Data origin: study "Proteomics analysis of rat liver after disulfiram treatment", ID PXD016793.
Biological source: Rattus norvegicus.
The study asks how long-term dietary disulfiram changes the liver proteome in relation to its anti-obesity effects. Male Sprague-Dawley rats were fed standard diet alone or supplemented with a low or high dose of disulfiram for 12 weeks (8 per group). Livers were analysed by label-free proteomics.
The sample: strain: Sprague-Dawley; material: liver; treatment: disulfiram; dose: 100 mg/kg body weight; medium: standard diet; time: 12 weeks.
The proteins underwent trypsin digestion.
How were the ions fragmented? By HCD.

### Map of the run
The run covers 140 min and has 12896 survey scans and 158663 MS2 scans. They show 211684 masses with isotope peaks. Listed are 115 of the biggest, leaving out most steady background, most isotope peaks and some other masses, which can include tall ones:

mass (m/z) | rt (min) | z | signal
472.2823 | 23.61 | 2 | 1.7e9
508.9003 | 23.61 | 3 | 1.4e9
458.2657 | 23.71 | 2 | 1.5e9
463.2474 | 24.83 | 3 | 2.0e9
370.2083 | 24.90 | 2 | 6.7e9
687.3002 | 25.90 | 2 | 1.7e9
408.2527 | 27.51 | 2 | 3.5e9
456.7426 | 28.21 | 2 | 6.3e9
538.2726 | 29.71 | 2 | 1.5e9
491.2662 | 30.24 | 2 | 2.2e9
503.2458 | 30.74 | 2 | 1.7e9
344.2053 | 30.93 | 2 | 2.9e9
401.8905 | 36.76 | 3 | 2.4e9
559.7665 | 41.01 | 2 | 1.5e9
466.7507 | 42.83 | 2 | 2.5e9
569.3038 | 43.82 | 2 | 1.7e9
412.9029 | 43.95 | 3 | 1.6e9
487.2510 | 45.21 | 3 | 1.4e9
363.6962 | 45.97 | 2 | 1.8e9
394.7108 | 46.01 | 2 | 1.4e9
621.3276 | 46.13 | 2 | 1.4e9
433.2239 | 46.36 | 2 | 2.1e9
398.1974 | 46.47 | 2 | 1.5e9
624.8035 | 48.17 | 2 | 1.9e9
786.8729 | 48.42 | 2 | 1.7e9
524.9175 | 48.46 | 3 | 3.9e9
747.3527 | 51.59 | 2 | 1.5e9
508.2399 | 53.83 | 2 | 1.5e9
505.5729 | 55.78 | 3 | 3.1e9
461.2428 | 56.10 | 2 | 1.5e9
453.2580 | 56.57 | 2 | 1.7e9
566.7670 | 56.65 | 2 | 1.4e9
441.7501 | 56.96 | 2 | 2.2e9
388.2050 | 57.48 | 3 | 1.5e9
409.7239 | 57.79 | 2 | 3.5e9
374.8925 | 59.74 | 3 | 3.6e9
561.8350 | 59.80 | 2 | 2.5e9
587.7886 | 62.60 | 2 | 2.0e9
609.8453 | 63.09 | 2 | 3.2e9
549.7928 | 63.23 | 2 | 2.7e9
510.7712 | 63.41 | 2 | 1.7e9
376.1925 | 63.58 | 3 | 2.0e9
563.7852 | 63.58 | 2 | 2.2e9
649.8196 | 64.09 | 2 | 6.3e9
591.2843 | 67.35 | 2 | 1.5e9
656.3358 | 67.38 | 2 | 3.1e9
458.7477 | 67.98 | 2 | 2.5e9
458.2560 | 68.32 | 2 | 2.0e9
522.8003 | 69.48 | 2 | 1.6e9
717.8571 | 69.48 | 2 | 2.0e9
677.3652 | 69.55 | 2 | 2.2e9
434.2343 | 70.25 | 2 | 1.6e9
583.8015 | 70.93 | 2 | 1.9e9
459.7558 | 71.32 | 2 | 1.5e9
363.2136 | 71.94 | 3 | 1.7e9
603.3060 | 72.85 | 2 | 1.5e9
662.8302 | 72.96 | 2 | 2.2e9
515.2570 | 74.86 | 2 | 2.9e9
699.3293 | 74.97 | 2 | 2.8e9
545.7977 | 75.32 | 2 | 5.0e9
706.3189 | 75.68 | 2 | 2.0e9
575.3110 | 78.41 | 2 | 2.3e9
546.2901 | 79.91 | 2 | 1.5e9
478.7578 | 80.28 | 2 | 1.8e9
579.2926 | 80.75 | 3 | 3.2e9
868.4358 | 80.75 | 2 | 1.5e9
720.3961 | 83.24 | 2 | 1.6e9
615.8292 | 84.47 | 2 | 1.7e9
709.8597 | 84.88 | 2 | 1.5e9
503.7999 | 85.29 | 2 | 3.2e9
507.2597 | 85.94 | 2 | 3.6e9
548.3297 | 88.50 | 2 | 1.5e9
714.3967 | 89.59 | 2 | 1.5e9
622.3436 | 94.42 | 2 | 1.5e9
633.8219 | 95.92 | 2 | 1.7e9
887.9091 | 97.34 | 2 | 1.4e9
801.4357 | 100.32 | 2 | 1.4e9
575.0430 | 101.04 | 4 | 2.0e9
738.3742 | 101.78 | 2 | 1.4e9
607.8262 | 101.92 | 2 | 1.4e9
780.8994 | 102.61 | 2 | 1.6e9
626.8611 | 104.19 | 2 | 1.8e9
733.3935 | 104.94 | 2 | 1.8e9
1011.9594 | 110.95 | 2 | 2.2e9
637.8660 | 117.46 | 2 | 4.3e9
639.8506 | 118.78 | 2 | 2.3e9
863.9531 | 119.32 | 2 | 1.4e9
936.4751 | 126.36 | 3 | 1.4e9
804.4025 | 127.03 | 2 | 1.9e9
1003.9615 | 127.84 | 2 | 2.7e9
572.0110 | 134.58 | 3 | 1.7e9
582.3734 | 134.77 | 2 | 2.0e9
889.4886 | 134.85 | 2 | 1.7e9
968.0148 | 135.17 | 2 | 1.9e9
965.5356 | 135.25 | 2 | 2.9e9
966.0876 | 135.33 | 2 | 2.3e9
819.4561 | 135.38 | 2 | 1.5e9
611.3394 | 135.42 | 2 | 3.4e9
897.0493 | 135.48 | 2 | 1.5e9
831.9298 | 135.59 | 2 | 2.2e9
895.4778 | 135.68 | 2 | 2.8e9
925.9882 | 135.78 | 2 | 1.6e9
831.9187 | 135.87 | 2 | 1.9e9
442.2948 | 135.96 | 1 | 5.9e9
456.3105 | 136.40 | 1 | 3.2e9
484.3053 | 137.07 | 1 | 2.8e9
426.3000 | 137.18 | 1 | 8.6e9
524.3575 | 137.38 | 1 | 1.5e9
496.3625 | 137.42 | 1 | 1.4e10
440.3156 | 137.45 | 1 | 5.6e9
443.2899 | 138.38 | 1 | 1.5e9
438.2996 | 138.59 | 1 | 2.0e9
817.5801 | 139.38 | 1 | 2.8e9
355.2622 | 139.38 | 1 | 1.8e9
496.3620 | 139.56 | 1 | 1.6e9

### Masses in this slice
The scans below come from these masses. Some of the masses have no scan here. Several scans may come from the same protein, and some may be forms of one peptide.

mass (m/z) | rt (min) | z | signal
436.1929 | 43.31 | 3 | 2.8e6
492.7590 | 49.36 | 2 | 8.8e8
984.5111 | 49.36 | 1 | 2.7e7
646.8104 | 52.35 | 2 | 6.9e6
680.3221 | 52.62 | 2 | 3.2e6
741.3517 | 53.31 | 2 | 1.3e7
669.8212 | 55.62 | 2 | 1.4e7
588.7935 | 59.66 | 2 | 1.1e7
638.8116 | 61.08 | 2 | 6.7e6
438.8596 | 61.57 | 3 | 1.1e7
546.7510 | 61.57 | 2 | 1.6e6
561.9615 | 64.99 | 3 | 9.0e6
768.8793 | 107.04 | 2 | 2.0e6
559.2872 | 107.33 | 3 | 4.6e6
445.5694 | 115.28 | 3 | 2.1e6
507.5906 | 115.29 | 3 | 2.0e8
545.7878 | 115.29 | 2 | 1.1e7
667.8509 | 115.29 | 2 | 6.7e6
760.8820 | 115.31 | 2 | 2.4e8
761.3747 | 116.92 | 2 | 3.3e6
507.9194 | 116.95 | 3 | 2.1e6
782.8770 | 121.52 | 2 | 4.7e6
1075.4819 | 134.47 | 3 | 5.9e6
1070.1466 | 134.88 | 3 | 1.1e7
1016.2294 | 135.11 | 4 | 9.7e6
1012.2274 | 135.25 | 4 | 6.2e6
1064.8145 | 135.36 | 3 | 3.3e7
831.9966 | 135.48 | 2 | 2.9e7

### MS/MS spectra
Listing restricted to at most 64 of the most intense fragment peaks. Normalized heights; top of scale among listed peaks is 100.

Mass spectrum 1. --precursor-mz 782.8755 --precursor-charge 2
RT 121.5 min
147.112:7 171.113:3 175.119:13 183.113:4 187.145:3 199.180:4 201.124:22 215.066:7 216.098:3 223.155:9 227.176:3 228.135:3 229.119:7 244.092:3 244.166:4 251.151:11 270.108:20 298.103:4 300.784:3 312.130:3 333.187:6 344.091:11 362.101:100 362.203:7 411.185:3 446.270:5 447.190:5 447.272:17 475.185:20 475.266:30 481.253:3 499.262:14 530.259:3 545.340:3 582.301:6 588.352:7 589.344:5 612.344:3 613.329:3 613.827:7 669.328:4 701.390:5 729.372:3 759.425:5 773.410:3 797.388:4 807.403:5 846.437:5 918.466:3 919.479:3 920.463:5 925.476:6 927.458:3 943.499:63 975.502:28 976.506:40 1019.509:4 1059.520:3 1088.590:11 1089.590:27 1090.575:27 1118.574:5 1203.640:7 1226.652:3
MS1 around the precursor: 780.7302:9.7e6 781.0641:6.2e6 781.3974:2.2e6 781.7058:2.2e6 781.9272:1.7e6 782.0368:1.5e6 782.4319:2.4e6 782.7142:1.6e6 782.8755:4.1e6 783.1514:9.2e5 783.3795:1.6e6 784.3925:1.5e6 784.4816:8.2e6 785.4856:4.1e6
Fragment matches: y1 +K = 147.112, y3 +SQ = 362.203, y4 +H = 499.262, y5 +I = 612.344, y7 +SF = 846.437, y8 +P = 943.499, y9 +F = 1090.575, y10 +L = 1203.640, b2 +(+27.99)-DA = 215.066, b3 +M(+15.99) = 362.101, b4 +L = 475.185, y4-H2O = 481.253, b3-CH4SO = 298.103, b3-H2O = 344.091, b4-CH4SO = 411.185, a4 = 447.190, SQ internal = 216.098, IH-CO internal = 223.155, IH internal = 251.151, PSFIH internal = 582.301
First choice: (+27.99)-DAM(+15.99)LFPSFIHSQK
How sure: 0.85
Source protein: Catalase (Cat, P04762)

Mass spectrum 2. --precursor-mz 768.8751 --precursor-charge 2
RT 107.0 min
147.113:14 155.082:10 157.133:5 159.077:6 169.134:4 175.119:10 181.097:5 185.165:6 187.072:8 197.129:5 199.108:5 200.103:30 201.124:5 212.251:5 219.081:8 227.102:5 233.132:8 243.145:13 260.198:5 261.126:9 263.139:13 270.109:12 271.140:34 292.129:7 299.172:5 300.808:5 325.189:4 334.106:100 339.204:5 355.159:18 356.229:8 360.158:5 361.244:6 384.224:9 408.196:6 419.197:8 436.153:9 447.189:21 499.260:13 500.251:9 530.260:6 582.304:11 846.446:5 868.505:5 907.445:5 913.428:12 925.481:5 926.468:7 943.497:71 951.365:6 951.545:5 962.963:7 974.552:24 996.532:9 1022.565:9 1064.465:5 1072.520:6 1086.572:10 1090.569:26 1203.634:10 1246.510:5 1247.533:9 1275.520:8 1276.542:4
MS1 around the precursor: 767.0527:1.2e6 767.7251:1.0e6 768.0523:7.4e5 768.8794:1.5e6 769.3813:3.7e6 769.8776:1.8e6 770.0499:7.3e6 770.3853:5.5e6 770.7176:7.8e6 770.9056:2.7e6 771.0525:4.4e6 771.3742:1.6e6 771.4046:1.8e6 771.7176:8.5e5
Relative to scan 1, the neutral mass is about 28.00 Da lighter. The peaks in common include that scan's y1, y4, y7, y8 and y9. Shifted by that mass: scan 1's b2 to 187.072, b3 to 334.106, b4 to 447.189.
Fragment matches: y1 +K = 147.113, y4 +HSQ = 499.260, y7 +SFI = 846.446, y8 +P = 943.497, y9 +F = 1090.569, b2 +DA = 187.072, b3 +M(+15.99) = 334.106, b4 +L = 447.189, y8-H2O = 925.481, y8-NH3 = 926.468, b3-CH4SO = 270.109, b5-CH4SO = 530.260, a2 = 159.077, a4 = 419.197, M(+15.99)LF internal = 408.196, PSFIH internal = 582.304
First choice: DAM(+15.99)LFPSFIHSQK
How sure: 0.90
Source protein: Catalase (Cat, P04762)

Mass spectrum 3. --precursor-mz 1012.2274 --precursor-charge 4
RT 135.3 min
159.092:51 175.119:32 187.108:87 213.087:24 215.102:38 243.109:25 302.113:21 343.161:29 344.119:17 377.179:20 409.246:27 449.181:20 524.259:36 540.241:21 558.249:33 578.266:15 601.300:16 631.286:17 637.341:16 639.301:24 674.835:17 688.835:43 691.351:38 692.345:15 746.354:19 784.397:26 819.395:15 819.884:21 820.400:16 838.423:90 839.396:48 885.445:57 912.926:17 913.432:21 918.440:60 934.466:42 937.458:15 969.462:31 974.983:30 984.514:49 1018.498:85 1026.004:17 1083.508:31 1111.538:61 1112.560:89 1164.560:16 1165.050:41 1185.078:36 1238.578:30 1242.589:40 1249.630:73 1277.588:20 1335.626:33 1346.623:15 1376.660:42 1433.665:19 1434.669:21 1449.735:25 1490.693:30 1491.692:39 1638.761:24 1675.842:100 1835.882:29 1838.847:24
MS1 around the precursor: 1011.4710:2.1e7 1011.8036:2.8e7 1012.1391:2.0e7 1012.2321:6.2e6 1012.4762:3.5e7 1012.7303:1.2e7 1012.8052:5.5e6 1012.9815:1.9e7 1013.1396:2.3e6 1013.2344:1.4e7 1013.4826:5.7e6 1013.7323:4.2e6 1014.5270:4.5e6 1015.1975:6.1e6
Fragment matches: y1 +R = 175.119, y3 +SD = 377.179, y6 +FLF = 784.397, y7 +T = 885.445, y8 +V = 984.514, y9 +Q = 1112.560, y10 +H = 1249.630, y12 +SL = 1449.735, y14 +PE = 1675.842, y14^2+ = 838.423, y15 +C(+57.02) = 1835.882, y15^2+ = 918.440, y16^2+ +L = 974.983, y17^2+ +S = 1018.498, y18^2+ +W = 1111.538, y19^2+ +F = 1185.078, y20^2+ +D = 1242.589, y21^2+ +W = 1335.626, b5 = 578.266, b6 +L = 691.351, b8 +KD = 934.466, b11 +PDM = 1277.588, b11^2+ = 639.301, b12 +V = 1376.660, b12^2+ = 688.835, b14^2+ +WD = 839.396, b15^2+ +F = 912.926, DP internal = 213.087, WD internal = 302.113, WDF internal = 449.181, immonium W = 159.092, b15^2+ iso1 = 913.432
First choice: NPQTHLKDPDMVWDFWSLC(+57.02)PESLHQVTFLFSDR
How sure: 0.99
Source protein: Catalase (Cat, P04762)

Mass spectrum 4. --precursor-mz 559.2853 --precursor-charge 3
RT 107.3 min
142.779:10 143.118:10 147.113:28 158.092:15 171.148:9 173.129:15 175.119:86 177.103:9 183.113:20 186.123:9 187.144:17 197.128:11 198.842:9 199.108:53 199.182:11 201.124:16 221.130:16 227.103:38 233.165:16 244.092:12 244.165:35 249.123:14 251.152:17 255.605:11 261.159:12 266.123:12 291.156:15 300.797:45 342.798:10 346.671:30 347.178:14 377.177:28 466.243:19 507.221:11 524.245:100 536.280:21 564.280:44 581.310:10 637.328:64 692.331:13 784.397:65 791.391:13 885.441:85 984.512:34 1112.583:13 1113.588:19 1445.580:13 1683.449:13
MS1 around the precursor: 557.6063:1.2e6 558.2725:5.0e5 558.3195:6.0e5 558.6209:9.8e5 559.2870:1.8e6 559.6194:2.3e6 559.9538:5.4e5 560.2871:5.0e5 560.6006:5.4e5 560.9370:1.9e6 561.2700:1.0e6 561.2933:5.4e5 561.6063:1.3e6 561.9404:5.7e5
Compared with scan 3, this peptide measures about 2370.05 Da lighter. Recurring here: scan 3's y1, y3, y6, y7, y8 and y9.
Fragment matches: y1 +R = 175.119, y3 +SD = 377.177, y4 +F = 524.245, y5 +L = 637.328, y6 +F = 784.397, y7 +T = 885.441, y8 +V = 984.512, y9 +Q = 1112.583, b2 +PE = 227.103, b5 +SLH = 564.280, b6 +Q = 692.331, b6^2+ = 346.671, b7 +V = 791.391, y1-NH3 = 158.092, y4-NH3 = 507.221, a2 = 199.108, a5 = 536.280, SL-CO internal = 173.129, SL-H2O internal = 183.113, SL internal = 201.124, TF-CO internal = 221.130, FL-CO internal = 233.165, TF internal = 249.123, LH internal = 251.152, FL internal = 261.159, HQ internal = 266.123, SLHQ internal = 466.243
First choice: PESLHQVTFLFSDR
How sure: 0.99
Source protein: Catalase (Cat, P04762)

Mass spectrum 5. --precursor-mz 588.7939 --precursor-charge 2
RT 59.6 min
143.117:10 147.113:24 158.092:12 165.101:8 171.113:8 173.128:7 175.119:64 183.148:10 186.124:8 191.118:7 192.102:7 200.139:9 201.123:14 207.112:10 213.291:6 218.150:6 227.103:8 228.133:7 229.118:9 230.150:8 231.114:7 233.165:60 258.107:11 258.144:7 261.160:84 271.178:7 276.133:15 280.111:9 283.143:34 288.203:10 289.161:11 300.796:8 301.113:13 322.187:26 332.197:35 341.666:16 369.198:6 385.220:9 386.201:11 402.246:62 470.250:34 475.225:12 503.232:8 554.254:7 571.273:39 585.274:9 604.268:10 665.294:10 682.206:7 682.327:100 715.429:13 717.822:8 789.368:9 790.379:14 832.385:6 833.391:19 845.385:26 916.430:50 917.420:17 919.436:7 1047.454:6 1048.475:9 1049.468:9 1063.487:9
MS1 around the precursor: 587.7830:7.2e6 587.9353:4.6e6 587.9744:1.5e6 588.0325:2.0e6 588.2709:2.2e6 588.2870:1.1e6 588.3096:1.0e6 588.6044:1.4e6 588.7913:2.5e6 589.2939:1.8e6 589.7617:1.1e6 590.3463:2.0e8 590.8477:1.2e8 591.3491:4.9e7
Fragment matches: y1 +R = 175.119, y2 +H(+57.02) = 369.198, y3 +T = 470.250, y4 +D = 585.274, y5 +P = 682.327, y5^2+ = 341.666, y6 +Y = 845.385, y7 +A = 916.430, y8 +F = 1063.487, b2 +LF = 261.160, b3 +A = 332.197, y1-NH3 = 158.092, y5-NH3 = 665.294, b7-H2O = 790.379, a2 = 233.165
First choice: LFAYPDTH(+57.02)R
How sure: 0.90
Source protein: Catalase (Cat, P04762)

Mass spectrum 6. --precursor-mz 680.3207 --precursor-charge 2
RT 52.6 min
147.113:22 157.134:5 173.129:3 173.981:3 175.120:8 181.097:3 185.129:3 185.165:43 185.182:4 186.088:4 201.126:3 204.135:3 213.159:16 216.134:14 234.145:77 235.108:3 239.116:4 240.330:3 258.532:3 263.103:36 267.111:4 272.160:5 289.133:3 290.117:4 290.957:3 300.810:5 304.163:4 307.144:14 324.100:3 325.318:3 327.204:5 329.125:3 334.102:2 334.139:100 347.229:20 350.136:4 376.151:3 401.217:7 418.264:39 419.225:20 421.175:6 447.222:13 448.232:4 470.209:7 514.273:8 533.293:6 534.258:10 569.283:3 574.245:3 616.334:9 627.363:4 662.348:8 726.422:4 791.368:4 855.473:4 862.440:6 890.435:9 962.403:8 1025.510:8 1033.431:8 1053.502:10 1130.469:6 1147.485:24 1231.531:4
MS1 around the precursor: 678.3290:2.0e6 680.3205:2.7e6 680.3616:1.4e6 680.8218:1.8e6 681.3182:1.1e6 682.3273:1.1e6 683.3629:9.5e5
Fragment matches: y1 +K = 147.113, y2 +C(+57.02) = 307.144, y3 +Y = 470.209, y4 +V = 569.283, y8 = 962.403, y9 +A = 1033.431, y10 +N = 1147.485, y10^2+ = 574.245, b2 +LV = 213.159, b3 +N = 327.204, b8 = 791.368, b9 +V = 890.435, b10 +Y = 1053.502, y2-H2O = 289.133, y2-NH3 = 290.117, y10-NH3 = 1130.469, a2 = 185.165, a9 = 862.440, a10 = 1025.510
First choice: LVNANGEAVYC(+57.02)K with a sodium ion in place of a proton (+21.982 Da) (unlocalised)
How sure: 0.90
Source protein: Catalase (Cat, P04762)

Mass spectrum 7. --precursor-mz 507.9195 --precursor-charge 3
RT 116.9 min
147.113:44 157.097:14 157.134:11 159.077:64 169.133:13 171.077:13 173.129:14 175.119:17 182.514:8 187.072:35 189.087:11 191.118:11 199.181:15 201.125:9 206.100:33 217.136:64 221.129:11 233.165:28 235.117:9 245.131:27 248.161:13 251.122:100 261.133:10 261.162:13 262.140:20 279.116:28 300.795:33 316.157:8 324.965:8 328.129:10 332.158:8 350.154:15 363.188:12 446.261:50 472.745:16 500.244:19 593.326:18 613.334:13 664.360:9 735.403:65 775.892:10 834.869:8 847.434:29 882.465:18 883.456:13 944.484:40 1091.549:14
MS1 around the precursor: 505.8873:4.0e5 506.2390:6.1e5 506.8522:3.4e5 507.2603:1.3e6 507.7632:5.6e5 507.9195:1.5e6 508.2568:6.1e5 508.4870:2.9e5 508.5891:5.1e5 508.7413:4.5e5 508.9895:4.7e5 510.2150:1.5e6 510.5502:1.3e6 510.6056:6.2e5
Fragment matches: y1 +K = 147.113, y3 +SQ(+0.98) = 363.188, y4 +H = 500.244, y5 +I = 613.334, y7 +SF = 847.434, y8 +P = 944.484, y8^2+ = 472.745, y9 +F = 1091.549, b2 +DA = 187.072, a2 = 159.077, FPS internal = 332.158
First choice: DAMLFPSFIHSQ(+0.98)K
How sure: 0.98
Source protein: Catalase (Cat, P04762)

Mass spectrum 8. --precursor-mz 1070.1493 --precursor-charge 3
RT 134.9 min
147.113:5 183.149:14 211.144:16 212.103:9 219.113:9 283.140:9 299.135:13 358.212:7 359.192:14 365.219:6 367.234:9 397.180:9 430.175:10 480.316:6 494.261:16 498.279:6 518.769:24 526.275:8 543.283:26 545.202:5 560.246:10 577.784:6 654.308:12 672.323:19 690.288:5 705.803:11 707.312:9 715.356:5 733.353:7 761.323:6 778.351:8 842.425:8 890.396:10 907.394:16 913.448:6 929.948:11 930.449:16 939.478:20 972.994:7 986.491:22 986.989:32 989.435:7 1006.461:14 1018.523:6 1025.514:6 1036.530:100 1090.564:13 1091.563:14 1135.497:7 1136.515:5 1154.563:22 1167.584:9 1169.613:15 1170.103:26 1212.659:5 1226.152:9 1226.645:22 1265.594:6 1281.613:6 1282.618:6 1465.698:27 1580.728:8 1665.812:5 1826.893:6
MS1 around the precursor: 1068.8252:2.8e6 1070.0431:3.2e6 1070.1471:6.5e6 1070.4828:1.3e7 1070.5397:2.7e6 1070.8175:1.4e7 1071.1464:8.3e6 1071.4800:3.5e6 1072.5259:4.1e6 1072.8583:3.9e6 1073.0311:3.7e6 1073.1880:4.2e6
Fragment matches: y1 +K = 147.113, y3 +PD = 359.192, y6 +EPS = 672.323, y8 +GI = 842.425, y9 +P = 939.478, y10 +P = 1036.530, y10^2+ = 518.769, y12 +NM = 1281.613, y14 +PS = 1465.698, y14^2+ = 733.353, y15 +D = 1580.728, b2 +NP = 212.103, b3 +A = 283.140, b4 +N = 397.180, b5 +Y = 560.246, b6 +F = 707.312, b7 +A = 778.351, b8 +E = 907.394, b9 +V = 1006.461, b10 +E = 1135.497, y6-H2O = 654.308, y10-H2O = 1018.523, b6-NH3 = 690.288, b7-NH3 = 761.323, b9-NH3 = 989.435, PSN internal = 299.135, PPGI internal = 365.219, PSNM internal = 430.175, PPGIE internal = 494.261
First choice: NPANYFAEVEQM(+15.99)AFDPSNMPPGIEPSPDK
How sure: 0.99
Source protein: Catalase (Cat, P04762)
Looks chimeric with: AFVAHGGTNGIYEAIYHGIPIVGIPLFADQPDNINHM(+15.99)VAK, 4+, precursor 1069.80. Ions: b2 = 219.113, b5 = 526.275, y6 = 715.356, b11 = 1025.514, y10 = 1154.563, y11 = 1282.618

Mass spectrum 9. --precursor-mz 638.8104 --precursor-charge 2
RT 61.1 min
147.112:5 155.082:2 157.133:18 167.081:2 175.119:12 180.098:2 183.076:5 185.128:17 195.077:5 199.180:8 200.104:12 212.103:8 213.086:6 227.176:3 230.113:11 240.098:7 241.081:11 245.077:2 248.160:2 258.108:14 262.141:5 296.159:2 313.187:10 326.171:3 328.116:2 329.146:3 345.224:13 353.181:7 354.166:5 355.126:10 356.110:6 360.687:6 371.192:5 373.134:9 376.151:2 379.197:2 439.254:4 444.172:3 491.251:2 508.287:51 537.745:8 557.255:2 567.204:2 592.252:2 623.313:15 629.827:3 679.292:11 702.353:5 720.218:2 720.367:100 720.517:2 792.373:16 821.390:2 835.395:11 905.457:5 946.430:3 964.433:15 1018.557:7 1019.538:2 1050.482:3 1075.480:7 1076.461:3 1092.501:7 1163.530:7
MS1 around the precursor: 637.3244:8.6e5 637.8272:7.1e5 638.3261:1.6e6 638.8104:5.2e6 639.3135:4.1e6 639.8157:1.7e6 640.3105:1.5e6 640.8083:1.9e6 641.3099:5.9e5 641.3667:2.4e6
Fragment matches: y1 +R = 175.119, y3 +GL = 345.224, y4 +Y = 508.287, y5 +D = 623.313, y6 +P = 720.367, y6^2+ = 360.687, y7 +D = 835.395, y8 +E = 964.433, y9 +Q = 1092.501, y10 +A = 1163.530, b2 +LA = 185.128, b3 +Q = 313.187, b5 +ED = 557.255, y6-H2O = 702.353, y8-H2O = 946.430, y9-H2O^2+ = 537.745, b3-NH3 = 296.159, a2 = 157.133, AQ internal = 200.104, DP internal = 213.086, ED internal = 245.077, DPD internal = 328.116, AQE internal = 329.146, QED-H2O internal = 355.126, QED internal = 373.134, PDY internal = 376.151, AQED internal = 444.172
First choice: LAQEDPDYGLR
How sure: 0.99
Source protein: Catalase (Cat, P04762)
Looks chimeric with: QELILSNSEDK, 2+, precursor 638.32. Ions: y1 = 147.112, b2 = 258.108, y2 = 262.141, b3 = 371.192, y5 = 592.252, y6 = 679.292, y7 = 792.373, y8 = 905.457

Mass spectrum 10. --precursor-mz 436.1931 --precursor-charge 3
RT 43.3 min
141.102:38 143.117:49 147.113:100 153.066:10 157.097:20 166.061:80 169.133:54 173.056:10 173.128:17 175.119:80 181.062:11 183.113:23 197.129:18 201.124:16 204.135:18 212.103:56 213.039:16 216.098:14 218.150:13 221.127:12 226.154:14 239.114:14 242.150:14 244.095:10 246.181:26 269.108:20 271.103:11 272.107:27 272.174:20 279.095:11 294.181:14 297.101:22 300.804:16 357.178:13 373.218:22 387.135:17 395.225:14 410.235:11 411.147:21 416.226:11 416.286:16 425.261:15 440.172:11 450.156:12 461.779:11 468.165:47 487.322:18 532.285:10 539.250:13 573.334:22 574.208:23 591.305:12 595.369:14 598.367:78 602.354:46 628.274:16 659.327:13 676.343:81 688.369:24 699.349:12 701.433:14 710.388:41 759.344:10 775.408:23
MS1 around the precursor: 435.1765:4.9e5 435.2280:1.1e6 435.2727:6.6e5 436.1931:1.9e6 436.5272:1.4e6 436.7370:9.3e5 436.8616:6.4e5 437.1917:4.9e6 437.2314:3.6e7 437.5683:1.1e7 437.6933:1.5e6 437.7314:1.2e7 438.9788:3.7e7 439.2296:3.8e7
Fragment matches: y1 +K = 147.113, y2 +F = 294.181, y3 +T = 395.225, y4 +H = 532.285, y6 +GS = 676.343, b1 +(+27.99)-H = 166.061, b2 +M = 297.101, b3 +N = 411.147, b4 +G = 468.165, b2-H2O = 279.095, b4-H2O = 450.156, a2 = 269.108, a4 = 440.172
First choice: (+27.99)-HMNGYGSHTFK
How sure: 0.90
Source protein: Catalase (Cat, P04762)

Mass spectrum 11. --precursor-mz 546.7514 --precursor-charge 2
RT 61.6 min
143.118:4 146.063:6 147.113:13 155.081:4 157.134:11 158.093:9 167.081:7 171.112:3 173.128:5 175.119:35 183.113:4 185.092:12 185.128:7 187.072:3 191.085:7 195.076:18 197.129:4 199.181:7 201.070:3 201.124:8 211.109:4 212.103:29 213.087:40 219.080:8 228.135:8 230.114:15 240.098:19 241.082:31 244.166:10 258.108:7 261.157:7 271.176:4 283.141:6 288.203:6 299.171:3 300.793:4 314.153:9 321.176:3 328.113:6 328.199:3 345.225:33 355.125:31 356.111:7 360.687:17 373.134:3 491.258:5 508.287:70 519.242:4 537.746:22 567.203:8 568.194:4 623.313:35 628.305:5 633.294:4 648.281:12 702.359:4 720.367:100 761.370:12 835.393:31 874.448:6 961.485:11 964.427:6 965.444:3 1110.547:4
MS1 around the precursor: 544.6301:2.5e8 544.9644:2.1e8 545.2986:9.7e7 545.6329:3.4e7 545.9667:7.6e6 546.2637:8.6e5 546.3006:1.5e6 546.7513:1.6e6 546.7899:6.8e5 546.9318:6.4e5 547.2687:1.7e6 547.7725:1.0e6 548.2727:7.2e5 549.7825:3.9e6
Compared with scan 9, this peptide measures about 184.12 Da lighter. Shared peaks include that scan's y1, y3, y4, y5, y6, y6^2+, y7 and y8. Shifted by that mass: scan 9's b5 to 373.134 (b3 here).
Fragment matches: y1 +R = 175.119, y2 +L = 288.203, y3 +G = 345.225, y4 +Y = 508.287, y5 +D = 623.313, y6 +P = 720.367, y6^2+ = 360.687, y7 +D = 835.393, y8 +E = 964.427, b2 +QE = 258.108, b3 +D = 373.134, y1-NH3 = 158.093, y2-NH3 = 271.176, y3-NH3 = 328.199, y4-NH3 = 491.258, y6-H2O = 702.359, b2-H2O = 240.098, b2-NH3 = 241.082, b3-H2O = 355.125, b3-NH3 = 356.111, b5-H2O = 567.203, b5-NH3 = 568.194, a2 = 230.114, precursor-H2O^2+ = 537.746, GL-CO internal = 143.118, GL internal = 171.112, DP-CO internal = 185.092, DP internal = 213.087, DPD internal = 328.113
First choice: QEDPDYGLR
How sure: 0.99
Source protein: Catalase (Cat, P04762)

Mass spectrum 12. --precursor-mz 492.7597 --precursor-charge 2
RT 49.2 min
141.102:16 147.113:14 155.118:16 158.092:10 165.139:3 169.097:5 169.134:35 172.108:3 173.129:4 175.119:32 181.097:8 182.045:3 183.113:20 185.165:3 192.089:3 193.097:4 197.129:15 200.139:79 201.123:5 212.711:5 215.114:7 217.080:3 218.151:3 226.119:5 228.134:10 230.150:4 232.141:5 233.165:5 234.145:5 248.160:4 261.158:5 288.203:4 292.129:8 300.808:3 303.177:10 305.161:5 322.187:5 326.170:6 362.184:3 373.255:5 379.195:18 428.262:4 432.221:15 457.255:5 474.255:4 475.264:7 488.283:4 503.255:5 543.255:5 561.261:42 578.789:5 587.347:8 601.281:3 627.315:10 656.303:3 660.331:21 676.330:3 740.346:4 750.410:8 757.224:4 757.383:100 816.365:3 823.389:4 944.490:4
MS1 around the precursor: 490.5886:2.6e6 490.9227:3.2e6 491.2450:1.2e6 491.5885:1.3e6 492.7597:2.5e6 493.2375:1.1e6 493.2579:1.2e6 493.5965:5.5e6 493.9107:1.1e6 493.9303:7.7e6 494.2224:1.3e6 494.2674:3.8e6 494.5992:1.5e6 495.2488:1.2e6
Fragment matches: y1 +R = 175.119, y2 +G = 232.141, y3 +A = 303.177, y4 +E = 432.221, y5 +E = 561.261, y6 +V = 660.331, y7 +P = 757.383, y7^2+ = 379.195, b2 +NL = 228.134, y1-NH3 = 158.092, y2-NH3 = 215.114, y5-H2O = 543.255, a2 = 200.139, PV-CO internal = 169.134, PV internal = 197.129, PVE internal = 326.170
First choice: NLPVEEAGR
How sure: 0.99
Source protein: Catalase (Cat, P04762)
Looks chimeric with: KPPPDGHYVDVVR, 3+, precursor 493.60. Ions: y3 = 373.255, y4 = 488.283, y5 = 587.347, y6 = 750.410, y8 = 944.490

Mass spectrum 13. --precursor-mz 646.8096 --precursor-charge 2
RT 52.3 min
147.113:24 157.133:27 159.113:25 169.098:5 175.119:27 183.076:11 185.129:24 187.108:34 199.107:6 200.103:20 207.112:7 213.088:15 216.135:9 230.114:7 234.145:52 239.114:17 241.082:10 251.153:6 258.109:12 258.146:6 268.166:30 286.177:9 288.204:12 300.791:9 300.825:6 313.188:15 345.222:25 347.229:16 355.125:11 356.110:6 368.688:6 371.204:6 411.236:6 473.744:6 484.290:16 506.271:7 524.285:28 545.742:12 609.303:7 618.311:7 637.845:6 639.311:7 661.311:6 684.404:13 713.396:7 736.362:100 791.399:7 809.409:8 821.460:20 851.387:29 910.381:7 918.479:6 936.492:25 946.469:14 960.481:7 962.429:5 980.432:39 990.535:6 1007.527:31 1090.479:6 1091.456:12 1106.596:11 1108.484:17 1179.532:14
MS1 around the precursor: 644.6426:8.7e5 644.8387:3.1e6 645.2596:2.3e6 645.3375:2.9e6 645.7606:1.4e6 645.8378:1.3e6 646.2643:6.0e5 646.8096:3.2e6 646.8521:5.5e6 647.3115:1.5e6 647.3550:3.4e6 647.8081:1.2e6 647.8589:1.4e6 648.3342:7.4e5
Fragment matches: no assignments
First choice: no peptide assigned

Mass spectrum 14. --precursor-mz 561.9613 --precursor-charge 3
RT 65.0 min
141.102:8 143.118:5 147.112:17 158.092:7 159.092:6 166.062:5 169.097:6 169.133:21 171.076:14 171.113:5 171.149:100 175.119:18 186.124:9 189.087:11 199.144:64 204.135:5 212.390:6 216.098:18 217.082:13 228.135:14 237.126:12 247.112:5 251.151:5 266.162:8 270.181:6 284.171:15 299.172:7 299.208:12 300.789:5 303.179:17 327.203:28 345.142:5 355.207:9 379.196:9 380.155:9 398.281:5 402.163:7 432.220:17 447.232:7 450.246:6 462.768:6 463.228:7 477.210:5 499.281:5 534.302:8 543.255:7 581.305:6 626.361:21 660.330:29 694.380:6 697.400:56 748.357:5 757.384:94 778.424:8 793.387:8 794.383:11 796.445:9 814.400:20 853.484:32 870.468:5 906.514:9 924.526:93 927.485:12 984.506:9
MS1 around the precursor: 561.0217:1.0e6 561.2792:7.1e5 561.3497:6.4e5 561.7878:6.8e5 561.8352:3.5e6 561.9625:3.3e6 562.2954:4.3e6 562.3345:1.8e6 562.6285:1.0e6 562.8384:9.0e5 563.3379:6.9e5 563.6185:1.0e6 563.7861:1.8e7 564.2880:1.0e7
Against scan 12, the neutral mass is about 699.36 Da heavier. The peaks in common include that scan's y1, y3, y4, y6, y7 and y7^2+. Shifted by that mass: that scan's b2 to 927.485 (b8 here).
Fragment matches: y1 +R = 175.119, y3 +AG = 303.179, y4 +E = 432.220, y6 +VE = 660.330, y7 +P = 757.384, y7^2+ = 379.196, y8 +L = 870.468, y9 +N = 984.506, b2 +TD = 217.082, b3 +Q = 345.142, b4 +G = 402.163, b7 +IK(+57.02)N = 814.400, b8 +L = 927.485, y1-NH3 = 158.092, y5-H2O = 543.255, a2 = 189.087, QGI internal = 299.172
First choice: TDQGIK(+57.02)NLPVEEAGR
How sure: 0.70
Source protein: Catalase (Cat, P04762), if the peptide is right

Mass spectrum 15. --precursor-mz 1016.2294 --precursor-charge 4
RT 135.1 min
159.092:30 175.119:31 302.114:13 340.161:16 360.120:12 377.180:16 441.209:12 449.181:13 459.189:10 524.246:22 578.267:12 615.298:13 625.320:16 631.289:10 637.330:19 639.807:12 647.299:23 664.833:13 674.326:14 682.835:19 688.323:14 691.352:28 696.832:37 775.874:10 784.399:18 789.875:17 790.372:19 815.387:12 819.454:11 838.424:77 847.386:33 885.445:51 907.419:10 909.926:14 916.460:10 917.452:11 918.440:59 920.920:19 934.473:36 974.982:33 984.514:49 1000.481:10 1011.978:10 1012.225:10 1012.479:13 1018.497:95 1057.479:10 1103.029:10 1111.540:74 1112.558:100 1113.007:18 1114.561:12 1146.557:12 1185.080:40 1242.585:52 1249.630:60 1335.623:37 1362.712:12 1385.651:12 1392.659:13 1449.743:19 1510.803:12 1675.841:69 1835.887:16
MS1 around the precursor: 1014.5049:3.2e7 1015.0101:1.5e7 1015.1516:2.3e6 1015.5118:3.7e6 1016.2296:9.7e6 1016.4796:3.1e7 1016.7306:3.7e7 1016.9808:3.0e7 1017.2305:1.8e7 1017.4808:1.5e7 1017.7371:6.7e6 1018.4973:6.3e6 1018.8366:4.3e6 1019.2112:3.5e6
Against scan 3, this peptide measures about 16.01 Da heavier. The peaks in common include that scan's y15, y15^2+, y16^2+, y17^2+, y18^2+, y19^2+, y20^2+ and y21^2+. Shifted by that mass, divided by the ion's charge: that scan's b11^2+ to 647.299, b12 to 1392.659, b12^2+ to 696.832, b14^2+ to 847.386, b15^2+ to 920.920.
Fragment matches: y1 +R = 175.119, y3 +SD = 377.180, y4 +F = 524.246, y5 +L = 637.330, y6 +F = 784.399, y7 +T = 885.445, y8 +V = 984.514, y10 +HQ = 1249.630, y10^2+ = 625.320, y11 +L = 1362.712, y12 +S = 1449.743, y14 +PE = 1675.841, y14^2+ = 838.424, y15 +C(+57.02) = 1835.887, y15^2+ = 918.440, y16^2+ +L = 974.982, y17^2+ +S = 1018.497, y18^2+ +W = 1111.540, y19^2+ +F = 1185.080, y20^2+ +D = 1242.585, y21^2+ +W = 1335.623, b3 +NPQ = 340.161, b4 +T = 441.209, b5 +H = 578.267, b6 +L = 691.352, b7 +K = 819.454, b8 +D = 934.473, b10 +PD = 1146.557, b11^2+ +M(+15.99) = 647.299, b12 +V = 1392.659, b12^2+ = 696.832, b13^2+ +W = 789.875, b14^2+ +D = 847.386, b15^2+ +F = 920.920, b17^2+ +WS = 1057.479, y15-NH3^2+ = 909.926, y18-NH3^2+ = 1103.029, b6-NH3 = 674.326, b8-H2O = 916.460, b8-NH3 = 917.452, b12-NH3^2+ = 688.323, precursor-NH3^4+ = 1011.978, WD internal = 302.114, PDM(+15.99) internal = 360.120, WDF internal = 449.181, PDM(+15.99)V internal = 459.189, immonium W = 159.092, b13^2+ iso1 = 790.372, precursor-NH3^4+ iso1 = 1012.225, precursor-NH3^4+ iso2 = 1012.479
First choice: NPQTHLKDPDM(+15.99)VWDFWSLC(+57.02)PESLHQVTFLFSDR
How sure: 0.99
Source protein: Catalase (Cat, P04762)

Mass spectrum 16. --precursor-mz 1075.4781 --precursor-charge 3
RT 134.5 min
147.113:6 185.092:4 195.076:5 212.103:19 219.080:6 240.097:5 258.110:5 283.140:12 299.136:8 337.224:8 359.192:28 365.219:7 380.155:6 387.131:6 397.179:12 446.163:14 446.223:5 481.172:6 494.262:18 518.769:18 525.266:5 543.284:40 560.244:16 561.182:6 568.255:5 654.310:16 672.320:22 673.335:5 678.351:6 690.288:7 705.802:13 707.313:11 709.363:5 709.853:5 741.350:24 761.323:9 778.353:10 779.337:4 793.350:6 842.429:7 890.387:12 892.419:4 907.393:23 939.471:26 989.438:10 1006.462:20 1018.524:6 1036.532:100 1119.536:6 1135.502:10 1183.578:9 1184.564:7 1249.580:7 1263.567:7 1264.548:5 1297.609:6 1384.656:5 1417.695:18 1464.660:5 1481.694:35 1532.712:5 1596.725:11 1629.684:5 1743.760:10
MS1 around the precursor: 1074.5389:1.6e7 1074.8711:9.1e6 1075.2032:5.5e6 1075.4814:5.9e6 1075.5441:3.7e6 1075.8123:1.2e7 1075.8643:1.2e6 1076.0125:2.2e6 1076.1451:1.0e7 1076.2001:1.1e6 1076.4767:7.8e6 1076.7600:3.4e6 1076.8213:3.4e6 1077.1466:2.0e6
Against scan 8, the neutral mass is about 15.99 Da heavier. Recurring here: that scan's b10, y1, y3, y6, y8, y9, y10 and y10^2+. Moved by the same mass, divided by the ion's charge: that scan's y12 to 1297.609, y14 to 1481.694, y14^2+ to 741.350, y15 to 1596.725.
Fragment matches: y1 +K = 147.113, y3 +PD = 359.192, y4 +S = 446.223, y5 +P = 543.284, y6 +E = 672.320, y8 +GI = 842.429, y9 +P = 939.471, y10 +P = 1036.532, y10^2+ = 518.769, y11 +M(+15.99) = 1183.578, y12 +N = 1297.609, y13 +S = 1384.656, y14 +P = 1481.694, y14^2+ = 741.350, y15 +D = 1596.725, b2 +NP = 212.103, b3 +A = 283.140, b4 +N = 397.179, b5 +Y = 560.244, b6 +F = 707.313, b7 +A = 778.353, b8 +E = 907.393, b9 +V = 1006.462, b10 +E = 1135.502, b11 +Q = 1263.567, y5-H2O = 525.266, y6-H2O = 654.310, y10-H2O = 1018.524, y14-CH4SO = 1417.695, y14-NH3 = 1464.660, b2-NH3 = 195.076, b4-NH3 = 380.155, b6-NH3 = 690.288, b7-NH3 = 761.323, b9-NH3 = 989.438, PS internal = 185.092, M(+15.99)A internal = 219.080, EQ-H2O internal = 240.097, EQ internal = 258.110, PSN internal = 299.136, PPGI internal = 365.219, M(+15.99)AFD internal = 481.172, PPGIE internal = 494.262
First choice: NPANYFAEVEQM(+15.99)AFDPSNM(+15.99)PPGIEPSPDK
How sure: 0.99
Source protein: Catalase (Cat, P04762)

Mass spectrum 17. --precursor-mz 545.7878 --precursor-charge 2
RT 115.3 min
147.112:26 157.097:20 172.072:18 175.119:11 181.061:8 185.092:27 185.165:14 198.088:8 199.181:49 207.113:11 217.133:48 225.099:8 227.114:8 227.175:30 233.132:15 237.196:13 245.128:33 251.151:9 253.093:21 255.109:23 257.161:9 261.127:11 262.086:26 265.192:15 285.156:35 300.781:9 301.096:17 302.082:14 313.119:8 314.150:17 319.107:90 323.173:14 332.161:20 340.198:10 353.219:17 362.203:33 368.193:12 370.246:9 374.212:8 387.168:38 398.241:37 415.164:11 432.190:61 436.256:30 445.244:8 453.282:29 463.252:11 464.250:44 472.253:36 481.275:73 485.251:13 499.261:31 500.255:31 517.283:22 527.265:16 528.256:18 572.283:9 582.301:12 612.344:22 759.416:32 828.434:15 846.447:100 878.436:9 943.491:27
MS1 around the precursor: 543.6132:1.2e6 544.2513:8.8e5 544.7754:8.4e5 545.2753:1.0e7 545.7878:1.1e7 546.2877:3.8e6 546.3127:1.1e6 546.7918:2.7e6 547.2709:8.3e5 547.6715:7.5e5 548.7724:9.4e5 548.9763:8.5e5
Relative to scan 2, this peptide measures about 446.17 Da lighter. The peaks in common include that scan's y1, y4, y7 and y8.
Fragment matches: y1 +K = 147.112, y3 +SQ = 362.203, y4 +H = 499.261, y5 +I = 612.344, y6 +F = 759.416, y7 +S = 846.447, y8 +P = 943.491, y8^2+ = 472.253, b2 +FP = 245.128, b3 +S = 332.161, y2-H2O = 257.161, y7-H2O = 828.434, y8-H2O^2+ = 463.252, b3-H2O = 314.150, a2 = 217.133, PSFI internal = 445.244, SFIH internal = 485.251, PSFIH internal = 582.301
First choice: FPSFIHSQK
How sure: 0.99
Source protein: Catalase (Cat, P04762)

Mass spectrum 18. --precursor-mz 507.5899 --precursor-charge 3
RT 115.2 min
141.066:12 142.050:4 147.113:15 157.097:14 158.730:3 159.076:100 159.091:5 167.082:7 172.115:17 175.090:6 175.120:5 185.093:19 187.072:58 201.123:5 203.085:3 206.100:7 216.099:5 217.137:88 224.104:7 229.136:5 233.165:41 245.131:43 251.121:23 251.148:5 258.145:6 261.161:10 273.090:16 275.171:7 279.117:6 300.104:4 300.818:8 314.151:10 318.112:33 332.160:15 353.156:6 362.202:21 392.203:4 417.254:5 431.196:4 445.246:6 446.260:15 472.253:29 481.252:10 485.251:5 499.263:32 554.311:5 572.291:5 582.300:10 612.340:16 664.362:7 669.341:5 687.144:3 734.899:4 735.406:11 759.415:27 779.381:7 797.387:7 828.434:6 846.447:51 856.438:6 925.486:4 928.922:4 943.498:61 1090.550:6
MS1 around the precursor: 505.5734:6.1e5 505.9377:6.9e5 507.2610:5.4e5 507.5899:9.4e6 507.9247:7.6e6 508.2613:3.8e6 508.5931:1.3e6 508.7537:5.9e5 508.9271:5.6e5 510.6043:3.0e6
Against scan 7, the neutral mass is about 0.99 Da lighter. Shared peaks include scan 7's b2 and y1. Shifted by that mass: that scan's y3 to 362.202, y4 to 499.263, y5 to 612.340, y7 to 846.447, y8 to 943.498.
Fragment matches: y1 +K = 147.113, y2 +Q = 275.171, y3 +S = 362.202, y4 +H = 499.263, y5 +I = 612.340, y6 +F = 759.415, y7 +S = 846.447, y8 +P = 943.498, y8^2+ = 472.253, b2 +DA = 187.072, b3 +M = 318.112, b4 +L = 431.196, y2-NH3 = 258.145, y4-H2O = 481.252, y7-H2O = 828.434, y8-H2O = 925.486, b3-H2O = 300.104, a2 = 159.076, PS-CO internal = 157.097, PS-H2O internal = 167.082, AM-CO internal = 175.090, PS internal = 185.093, AM internal = 203.085, SQ internal = 216.099, ML-CO internal = 217.137, LF-CO internal = 233.165, ML internal = 245.131, IH internal = 251.148, LF internal = 261.161, FPS-H2O internal = 314.151, FPS internal = 332.160, HSQ internal = 353.156, MLF internal = 392.203, LFPS internal = 445.246, SFIH internal = 485.251, PSFIH internal = 582.300
First choice: DAMLFPSFIHSQK
How sure: 0.99
Source protein: Catalase (Cat, P04762)

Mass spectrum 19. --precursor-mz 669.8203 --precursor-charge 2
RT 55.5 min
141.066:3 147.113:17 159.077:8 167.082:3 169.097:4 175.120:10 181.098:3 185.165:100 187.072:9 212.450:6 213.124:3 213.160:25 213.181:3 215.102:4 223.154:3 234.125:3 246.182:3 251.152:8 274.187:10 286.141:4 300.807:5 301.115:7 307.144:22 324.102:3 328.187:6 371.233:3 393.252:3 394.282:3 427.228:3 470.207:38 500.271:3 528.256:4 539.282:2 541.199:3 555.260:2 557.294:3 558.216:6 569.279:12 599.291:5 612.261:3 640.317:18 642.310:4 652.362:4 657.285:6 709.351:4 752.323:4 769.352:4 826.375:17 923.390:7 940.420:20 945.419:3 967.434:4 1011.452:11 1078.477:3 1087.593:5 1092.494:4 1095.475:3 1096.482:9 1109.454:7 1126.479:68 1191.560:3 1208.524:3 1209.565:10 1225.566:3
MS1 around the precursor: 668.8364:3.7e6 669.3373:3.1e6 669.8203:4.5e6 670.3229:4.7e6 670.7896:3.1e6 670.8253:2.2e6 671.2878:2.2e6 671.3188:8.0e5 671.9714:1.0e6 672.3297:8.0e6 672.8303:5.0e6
Compared with scan 6, this peptide measures about 21.00 Da lighter. The peaks in common include scan 6's b2, y1, y2, y3 and y4. Moved by the same mass: that scan's y10 to 1126.479.
Fragment matches: y1 +K = 147.113, y2 +C(+57.02) = 307.144, y3 +Y = 470.207, y4 +V = 569.279, y5 +A = 640.317, y6 +E = 769.352, y7 +G = 826.375, y8 +N = 940.420, y9 +A = 1011.452, y10 +N(+0.98) = 1126.479, y11 +V = 1225.566, b2 +LV = 213.160, b3 +N(+0.98) = 328.187, y6-NH3 = 752.323, y8-NH3 = 923.390, y10-NH3 = 1109.454, y11-NH3 = 1208.524, a2 = 185.165, N(+0.98)A-CO internal = 159.077, N(+0.98)A internal = 187.072, VN(+0.98) internal = 215.102, VN(+0.98)A internal = 286.141, N(+0.98)AN internal = 301.115, YC(+57.02) internal = 324.102
First choice: LVN(+0.98)ANGEAVYC(+57.02)K
How sure: 0.99
Source protein: Catalase (Cat, P04762)

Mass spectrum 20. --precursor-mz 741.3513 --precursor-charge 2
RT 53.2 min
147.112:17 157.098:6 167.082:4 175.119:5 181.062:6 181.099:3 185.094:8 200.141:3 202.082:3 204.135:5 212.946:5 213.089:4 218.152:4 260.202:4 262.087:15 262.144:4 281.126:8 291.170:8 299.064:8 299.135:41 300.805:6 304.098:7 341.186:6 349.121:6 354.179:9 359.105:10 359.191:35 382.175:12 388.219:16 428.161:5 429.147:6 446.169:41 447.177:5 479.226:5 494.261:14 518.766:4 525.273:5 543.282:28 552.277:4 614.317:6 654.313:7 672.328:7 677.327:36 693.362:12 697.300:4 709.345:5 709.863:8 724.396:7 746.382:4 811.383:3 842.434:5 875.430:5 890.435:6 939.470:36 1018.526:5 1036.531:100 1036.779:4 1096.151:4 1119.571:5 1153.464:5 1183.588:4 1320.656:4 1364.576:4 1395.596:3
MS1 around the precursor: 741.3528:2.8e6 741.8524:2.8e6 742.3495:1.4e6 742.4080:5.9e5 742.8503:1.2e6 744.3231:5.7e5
Against scan 8, the neutral mass is about 1726.74 Da lighter. The peaks in common include that scan's y1, y3, y6, y8, y9, y10 and y10^2+.
Fragment matches: y1 +K = 147.112, y2 +D = 262.144, y3 +P = 359.191, y5 +PS = 543.282, y6 +E = 672.328, y8 +GI = 842.434, y9 +P = 939.470, y10 +P = 1036.531, y10^2+ = 518.766, y11 +M(+15.99) = 1183.588, b2 +PS = 185.094, b3 +N = 299.135, b4 +M(+15.99) = 446.169, b7 +PPG = 697.300, y3-H2O = 341.186, y5-H2O = 525.273, y6-H2O = 654.313, y10-H2O = 1018.526, y11-CH4SO = 1119.571, b2-H2O = 167.082, b3-H2O = 281.126, b4-CH4SO = 382.175, b4-H2O = 428.161, b4-NH3 = 429.147, b5-CH4SO = 479.226, b8-CH4SO = 746.382, b9-CH4SO = 875.430, a2 = 157.098, SN internal = 202.082, PD internal = 213.089, NM(+15.99) internal = 262.087, SNM(+15.99) internal = 349.121, PPGIE internal = 494.261
First choice: PSNM(+15.99)PPGIEPSPDK
How sure: 0.99
Source protein: Catalase (Cat, P04762)

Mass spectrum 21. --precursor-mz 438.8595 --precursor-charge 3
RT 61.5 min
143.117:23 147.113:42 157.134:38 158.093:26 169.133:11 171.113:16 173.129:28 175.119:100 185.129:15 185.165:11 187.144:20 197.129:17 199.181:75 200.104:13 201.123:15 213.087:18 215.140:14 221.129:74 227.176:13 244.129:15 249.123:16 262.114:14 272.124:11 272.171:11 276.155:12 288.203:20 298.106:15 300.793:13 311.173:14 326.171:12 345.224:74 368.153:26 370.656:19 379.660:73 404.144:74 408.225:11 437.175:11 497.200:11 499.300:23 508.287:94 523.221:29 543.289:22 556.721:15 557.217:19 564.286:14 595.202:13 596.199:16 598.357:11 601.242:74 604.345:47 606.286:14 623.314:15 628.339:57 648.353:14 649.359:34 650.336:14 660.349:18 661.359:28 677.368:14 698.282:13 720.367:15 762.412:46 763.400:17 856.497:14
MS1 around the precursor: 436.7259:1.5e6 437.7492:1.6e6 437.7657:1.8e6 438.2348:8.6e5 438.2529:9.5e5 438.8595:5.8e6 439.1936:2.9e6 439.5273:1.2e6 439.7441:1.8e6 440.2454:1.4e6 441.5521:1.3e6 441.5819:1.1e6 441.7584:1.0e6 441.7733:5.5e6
Compared with scan 9, the neutral mass is about 37.95 Da heavier. The peaks in common include that scan's b2, y1, y3, y4, y5 and y6. Moved by the same mass: scan 9's b5 to 595.202.
Fragment matches: y1 +R = 175.119, y2 +L = 288.203, y3 +G = 345.224, y4 +Y = 508.287, y5 +D = 623.314, y6 +P = 720.367, y7^2+ +D(+37.95) = 437.175, y10^2+ +AQE = 601.242, b2 +LA = 185.129, b5 +QED(+37.95) = 595.202, y1-NH3 = 158.093, y5-NH3 = 606.286, y9-H2O^2+ = 556.721, y9-NH3^2+ = 557.217, a2 = 157.134
First choice: LAQEDPDYGLR plus a calcium ion in place of two protons (+37.947 Da), site not determined
How sure: 0.90
Source protein: Catalase (Cat, P04762)

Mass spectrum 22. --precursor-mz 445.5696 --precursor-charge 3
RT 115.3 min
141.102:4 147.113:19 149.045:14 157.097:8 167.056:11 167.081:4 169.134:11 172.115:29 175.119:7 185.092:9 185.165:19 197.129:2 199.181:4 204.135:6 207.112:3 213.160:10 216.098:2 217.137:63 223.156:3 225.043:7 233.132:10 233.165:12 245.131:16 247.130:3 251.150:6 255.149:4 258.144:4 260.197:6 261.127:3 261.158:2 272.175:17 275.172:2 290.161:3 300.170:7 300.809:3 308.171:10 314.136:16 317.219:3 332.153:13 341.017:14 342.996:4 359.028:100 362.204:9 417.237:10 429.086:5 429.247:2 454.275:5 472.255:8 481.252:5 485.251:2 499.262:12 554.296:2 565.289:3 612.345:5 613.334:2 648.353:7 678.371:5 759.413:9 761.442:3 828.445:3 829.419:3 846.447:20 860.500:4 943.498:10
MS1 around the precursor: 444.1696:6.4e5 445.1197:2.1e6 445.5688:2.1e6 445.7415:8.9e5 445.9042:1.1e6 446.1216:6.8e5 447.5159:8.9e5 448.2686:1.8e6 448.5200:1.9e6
Relative to scan 18, this peptide measures about 186.06 Da lighter. The two peak together, so the shorter may have broken off the longer in the ion source. Recurring here: that scan's y2, y3, y4, y5, y6, y7, y8 and y8^2+. Shifted by that mass: that scan's b4 to 245.131 (b2 here).
Fragment matches: y1 +K = 147.113, y2 +Q = 275.172, y3 +S = 362.204, y4 +H = 499.262, y5 +I = 612.345, y6 +F = 759.413, y7 +S = 846.447, y8 +P = 943.498, y8^2+ = 472.255, b2 +ML = 245.131, y2-NH3 = 258.144, y4-H2O = 481.252, y7-NH3 = 829.419, a2 = 217.137, SFIH internal = 485.251
First choice: MLFPSFIHSQK
How sure: 0.99
Source protein: Catalase (Cat, P04762)

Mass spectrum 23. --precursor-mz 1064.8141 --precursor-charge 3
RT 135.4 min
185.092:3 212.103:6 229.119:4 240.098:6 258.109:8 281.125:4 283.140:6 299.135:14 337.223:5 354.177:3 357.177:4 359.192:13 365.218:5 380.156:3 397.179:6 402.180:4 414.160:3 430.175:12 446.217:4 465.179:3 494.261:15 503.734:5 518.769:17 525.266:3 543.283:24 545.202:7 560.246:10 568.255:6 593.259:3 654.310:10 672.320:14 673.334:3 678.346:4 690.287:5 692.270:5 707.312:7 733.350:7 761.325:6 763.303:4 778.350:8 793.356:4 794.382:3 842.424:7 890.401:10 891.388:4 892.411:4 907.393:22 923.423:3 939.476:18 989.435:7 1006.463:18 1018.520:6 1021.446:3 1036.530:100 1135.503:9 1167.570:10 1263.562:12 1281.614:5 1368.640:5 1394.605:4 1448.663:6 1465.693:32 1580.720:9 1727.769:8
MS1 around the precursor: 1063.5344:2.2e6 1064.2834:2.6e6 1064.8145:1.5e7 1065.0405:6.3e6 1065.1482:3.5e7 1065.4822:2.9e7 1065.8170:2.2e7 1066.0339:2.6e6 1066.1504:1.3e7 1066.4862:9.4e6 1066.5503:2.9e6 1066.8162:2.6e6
Compared with scan 8, this peptide measures about 16.01 Da lighter. Recurring here: scan 8's y8, y9, y10, y10^2+, y12, y14, y14^2+ and y15.
Fragment matches: y3 +PDK = 359.192, y6 +EPS = 672.320, y8 +GI = 842.424, y9 +P = 939.476, y10 +P = 1036.530, y10^2+ = 518.769, y11 +M = 1167.570, y12 +N = 1281.614, y13 +S = 1368.640, y14 +P = 1465.693, y14^2+ = 733.350, y15 +D = 1580.720, b2 +NP = 212.103, b3 +A = 283.140, b4 +N = 397.179, b5 +Y = 560.246, b6 +F = 707.312, b7 +A = 778.350, b8 +E = 907.393, b9 +V = 1006.463, b10 +E = 1135.503, b11 +Q = 1263.562, b12 +M = 1394.605, y5-H2O = 525.266, y6-H2O = 654.310, y10-H2O = 1018.520, y14-NH3 = 1448.663, b4-NH3 = 380.156, b6-NH3 = 690.287, b7-NH3 = 761.325, b9-NH3 = 989.435, PS internal = 185.092, EV internal = 229.119, EQ-H2O internal = 240.098, EQ internal = 258.109, PSN-H2O internal = 281.125, PSN internal = 299.135, VEQ internal = 357.177, PPGI internal = 365.218, DPSN internal = 414.160, PSNM internal = 430.175, MAFD internal = 465.179, PPGIE internal = 494.261
First choice: NPANYFAEVEQMAFDPSNMPPGIEPSPDK
How sure: 0.99
Source protein: Catalase (Cat, P04762)

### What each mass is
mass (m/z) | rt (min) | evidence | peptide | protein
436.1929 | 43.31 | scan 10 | (+27.99)-HMNGYGSHTFK | Cat
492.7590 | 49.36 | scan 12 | NLPVEEAGR | Cat
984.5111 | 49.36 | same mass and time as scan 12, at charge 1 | NLPVEEAGR | Cat
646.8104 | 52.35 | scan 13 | unassigned | -
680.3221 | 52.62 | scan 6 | LVNANGEAVYC(+57.02)K plus a sodium ion in place of a proton (+21.982 Da), site not determined | Cat
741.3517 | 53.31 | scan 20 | PSNM(+15.99)PPGIEPSPDK | Cat
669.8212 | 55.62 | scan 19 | LVN(+0.98)ANGEAVYC(+57.02)K | Cat
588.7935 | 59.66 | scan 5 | LFAYPDTH(+57.02)R | Cat
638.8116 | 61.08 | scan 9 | LAQEDPDYGLR | Cat
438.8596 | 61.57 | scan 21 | LAQEDPDYGLR plus a calcium ion in place of two protons (+37.947 Da), site not determined | Cat
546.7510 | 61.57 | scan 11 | QEDPDYGLR | Cat
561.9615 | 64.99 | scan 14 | TDQGIK(+57.02)NLPVEEAGR (uncertain) | Cat, if the peptide is right
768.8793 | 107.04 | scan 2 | DAM(+15.99)LFPSFIHSQK | Cat
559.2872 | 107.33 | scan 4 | PESLHQVTFLFSDR | Cat
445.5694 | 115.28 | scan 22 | MLFPSFIHSQK | Cat
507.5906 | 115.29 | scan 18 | DAMLFPSFIHSQK | Cat
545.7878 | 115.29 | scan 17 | FPSFIHSQK | Cat
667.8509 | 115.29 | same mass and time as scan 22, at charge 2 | MLFPSFIHSQK | Cat
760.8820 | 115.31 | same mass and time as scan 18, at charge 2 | DAMLFPSFIHSQK | Cat
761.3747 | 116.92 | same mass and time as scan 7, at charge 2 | DAMLFPSFIHSQ(+0.98)K | Cat
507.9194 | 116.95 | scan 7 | DAMLFPSFIHSQ(+0.98)K | Cat
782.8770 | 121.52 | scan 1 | (+27.99)-DAM(+15.99)LFPSFIHSQK | Cat
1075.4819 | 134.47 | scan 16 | NPANYFAEVEQM(+15.99)AFDPSNM(+15.99)PPGIEPSPDK | Cat
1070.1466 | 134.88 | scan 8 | NPANYFAEVEQM(+15.99)AFDPSNMPPGIEPSPDK | Cat
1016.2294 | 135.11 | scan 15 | NPQTHLKDPDM(+15.99)VWDFWSLC(+57.02)PESLHQVTFLFSDR | Cat
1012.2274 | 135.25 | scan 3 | NPQTHLKDPDMVWDFWSLC(+57.02)PESLHQVTFLFSDR | Cat
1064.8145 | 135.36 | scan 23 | NPANYFAEVEQMAFDPSNMPPGIEPSPDK | Cat
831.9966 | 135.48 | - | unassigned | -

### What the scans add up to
- Scans 1, 2, 3, 4, 5, 6, 7, 8, 9, 10, 11, 12, 15, 16, 17, 18, 19, 20, 21, 22 and 23: 13 peptides of Catalase (Cat, P04762). These scans cover residues 157-169, 171-203, 211-233, 244-263, 321-349 and 355-363 of its 527 residues. Scan 14 may belong here too.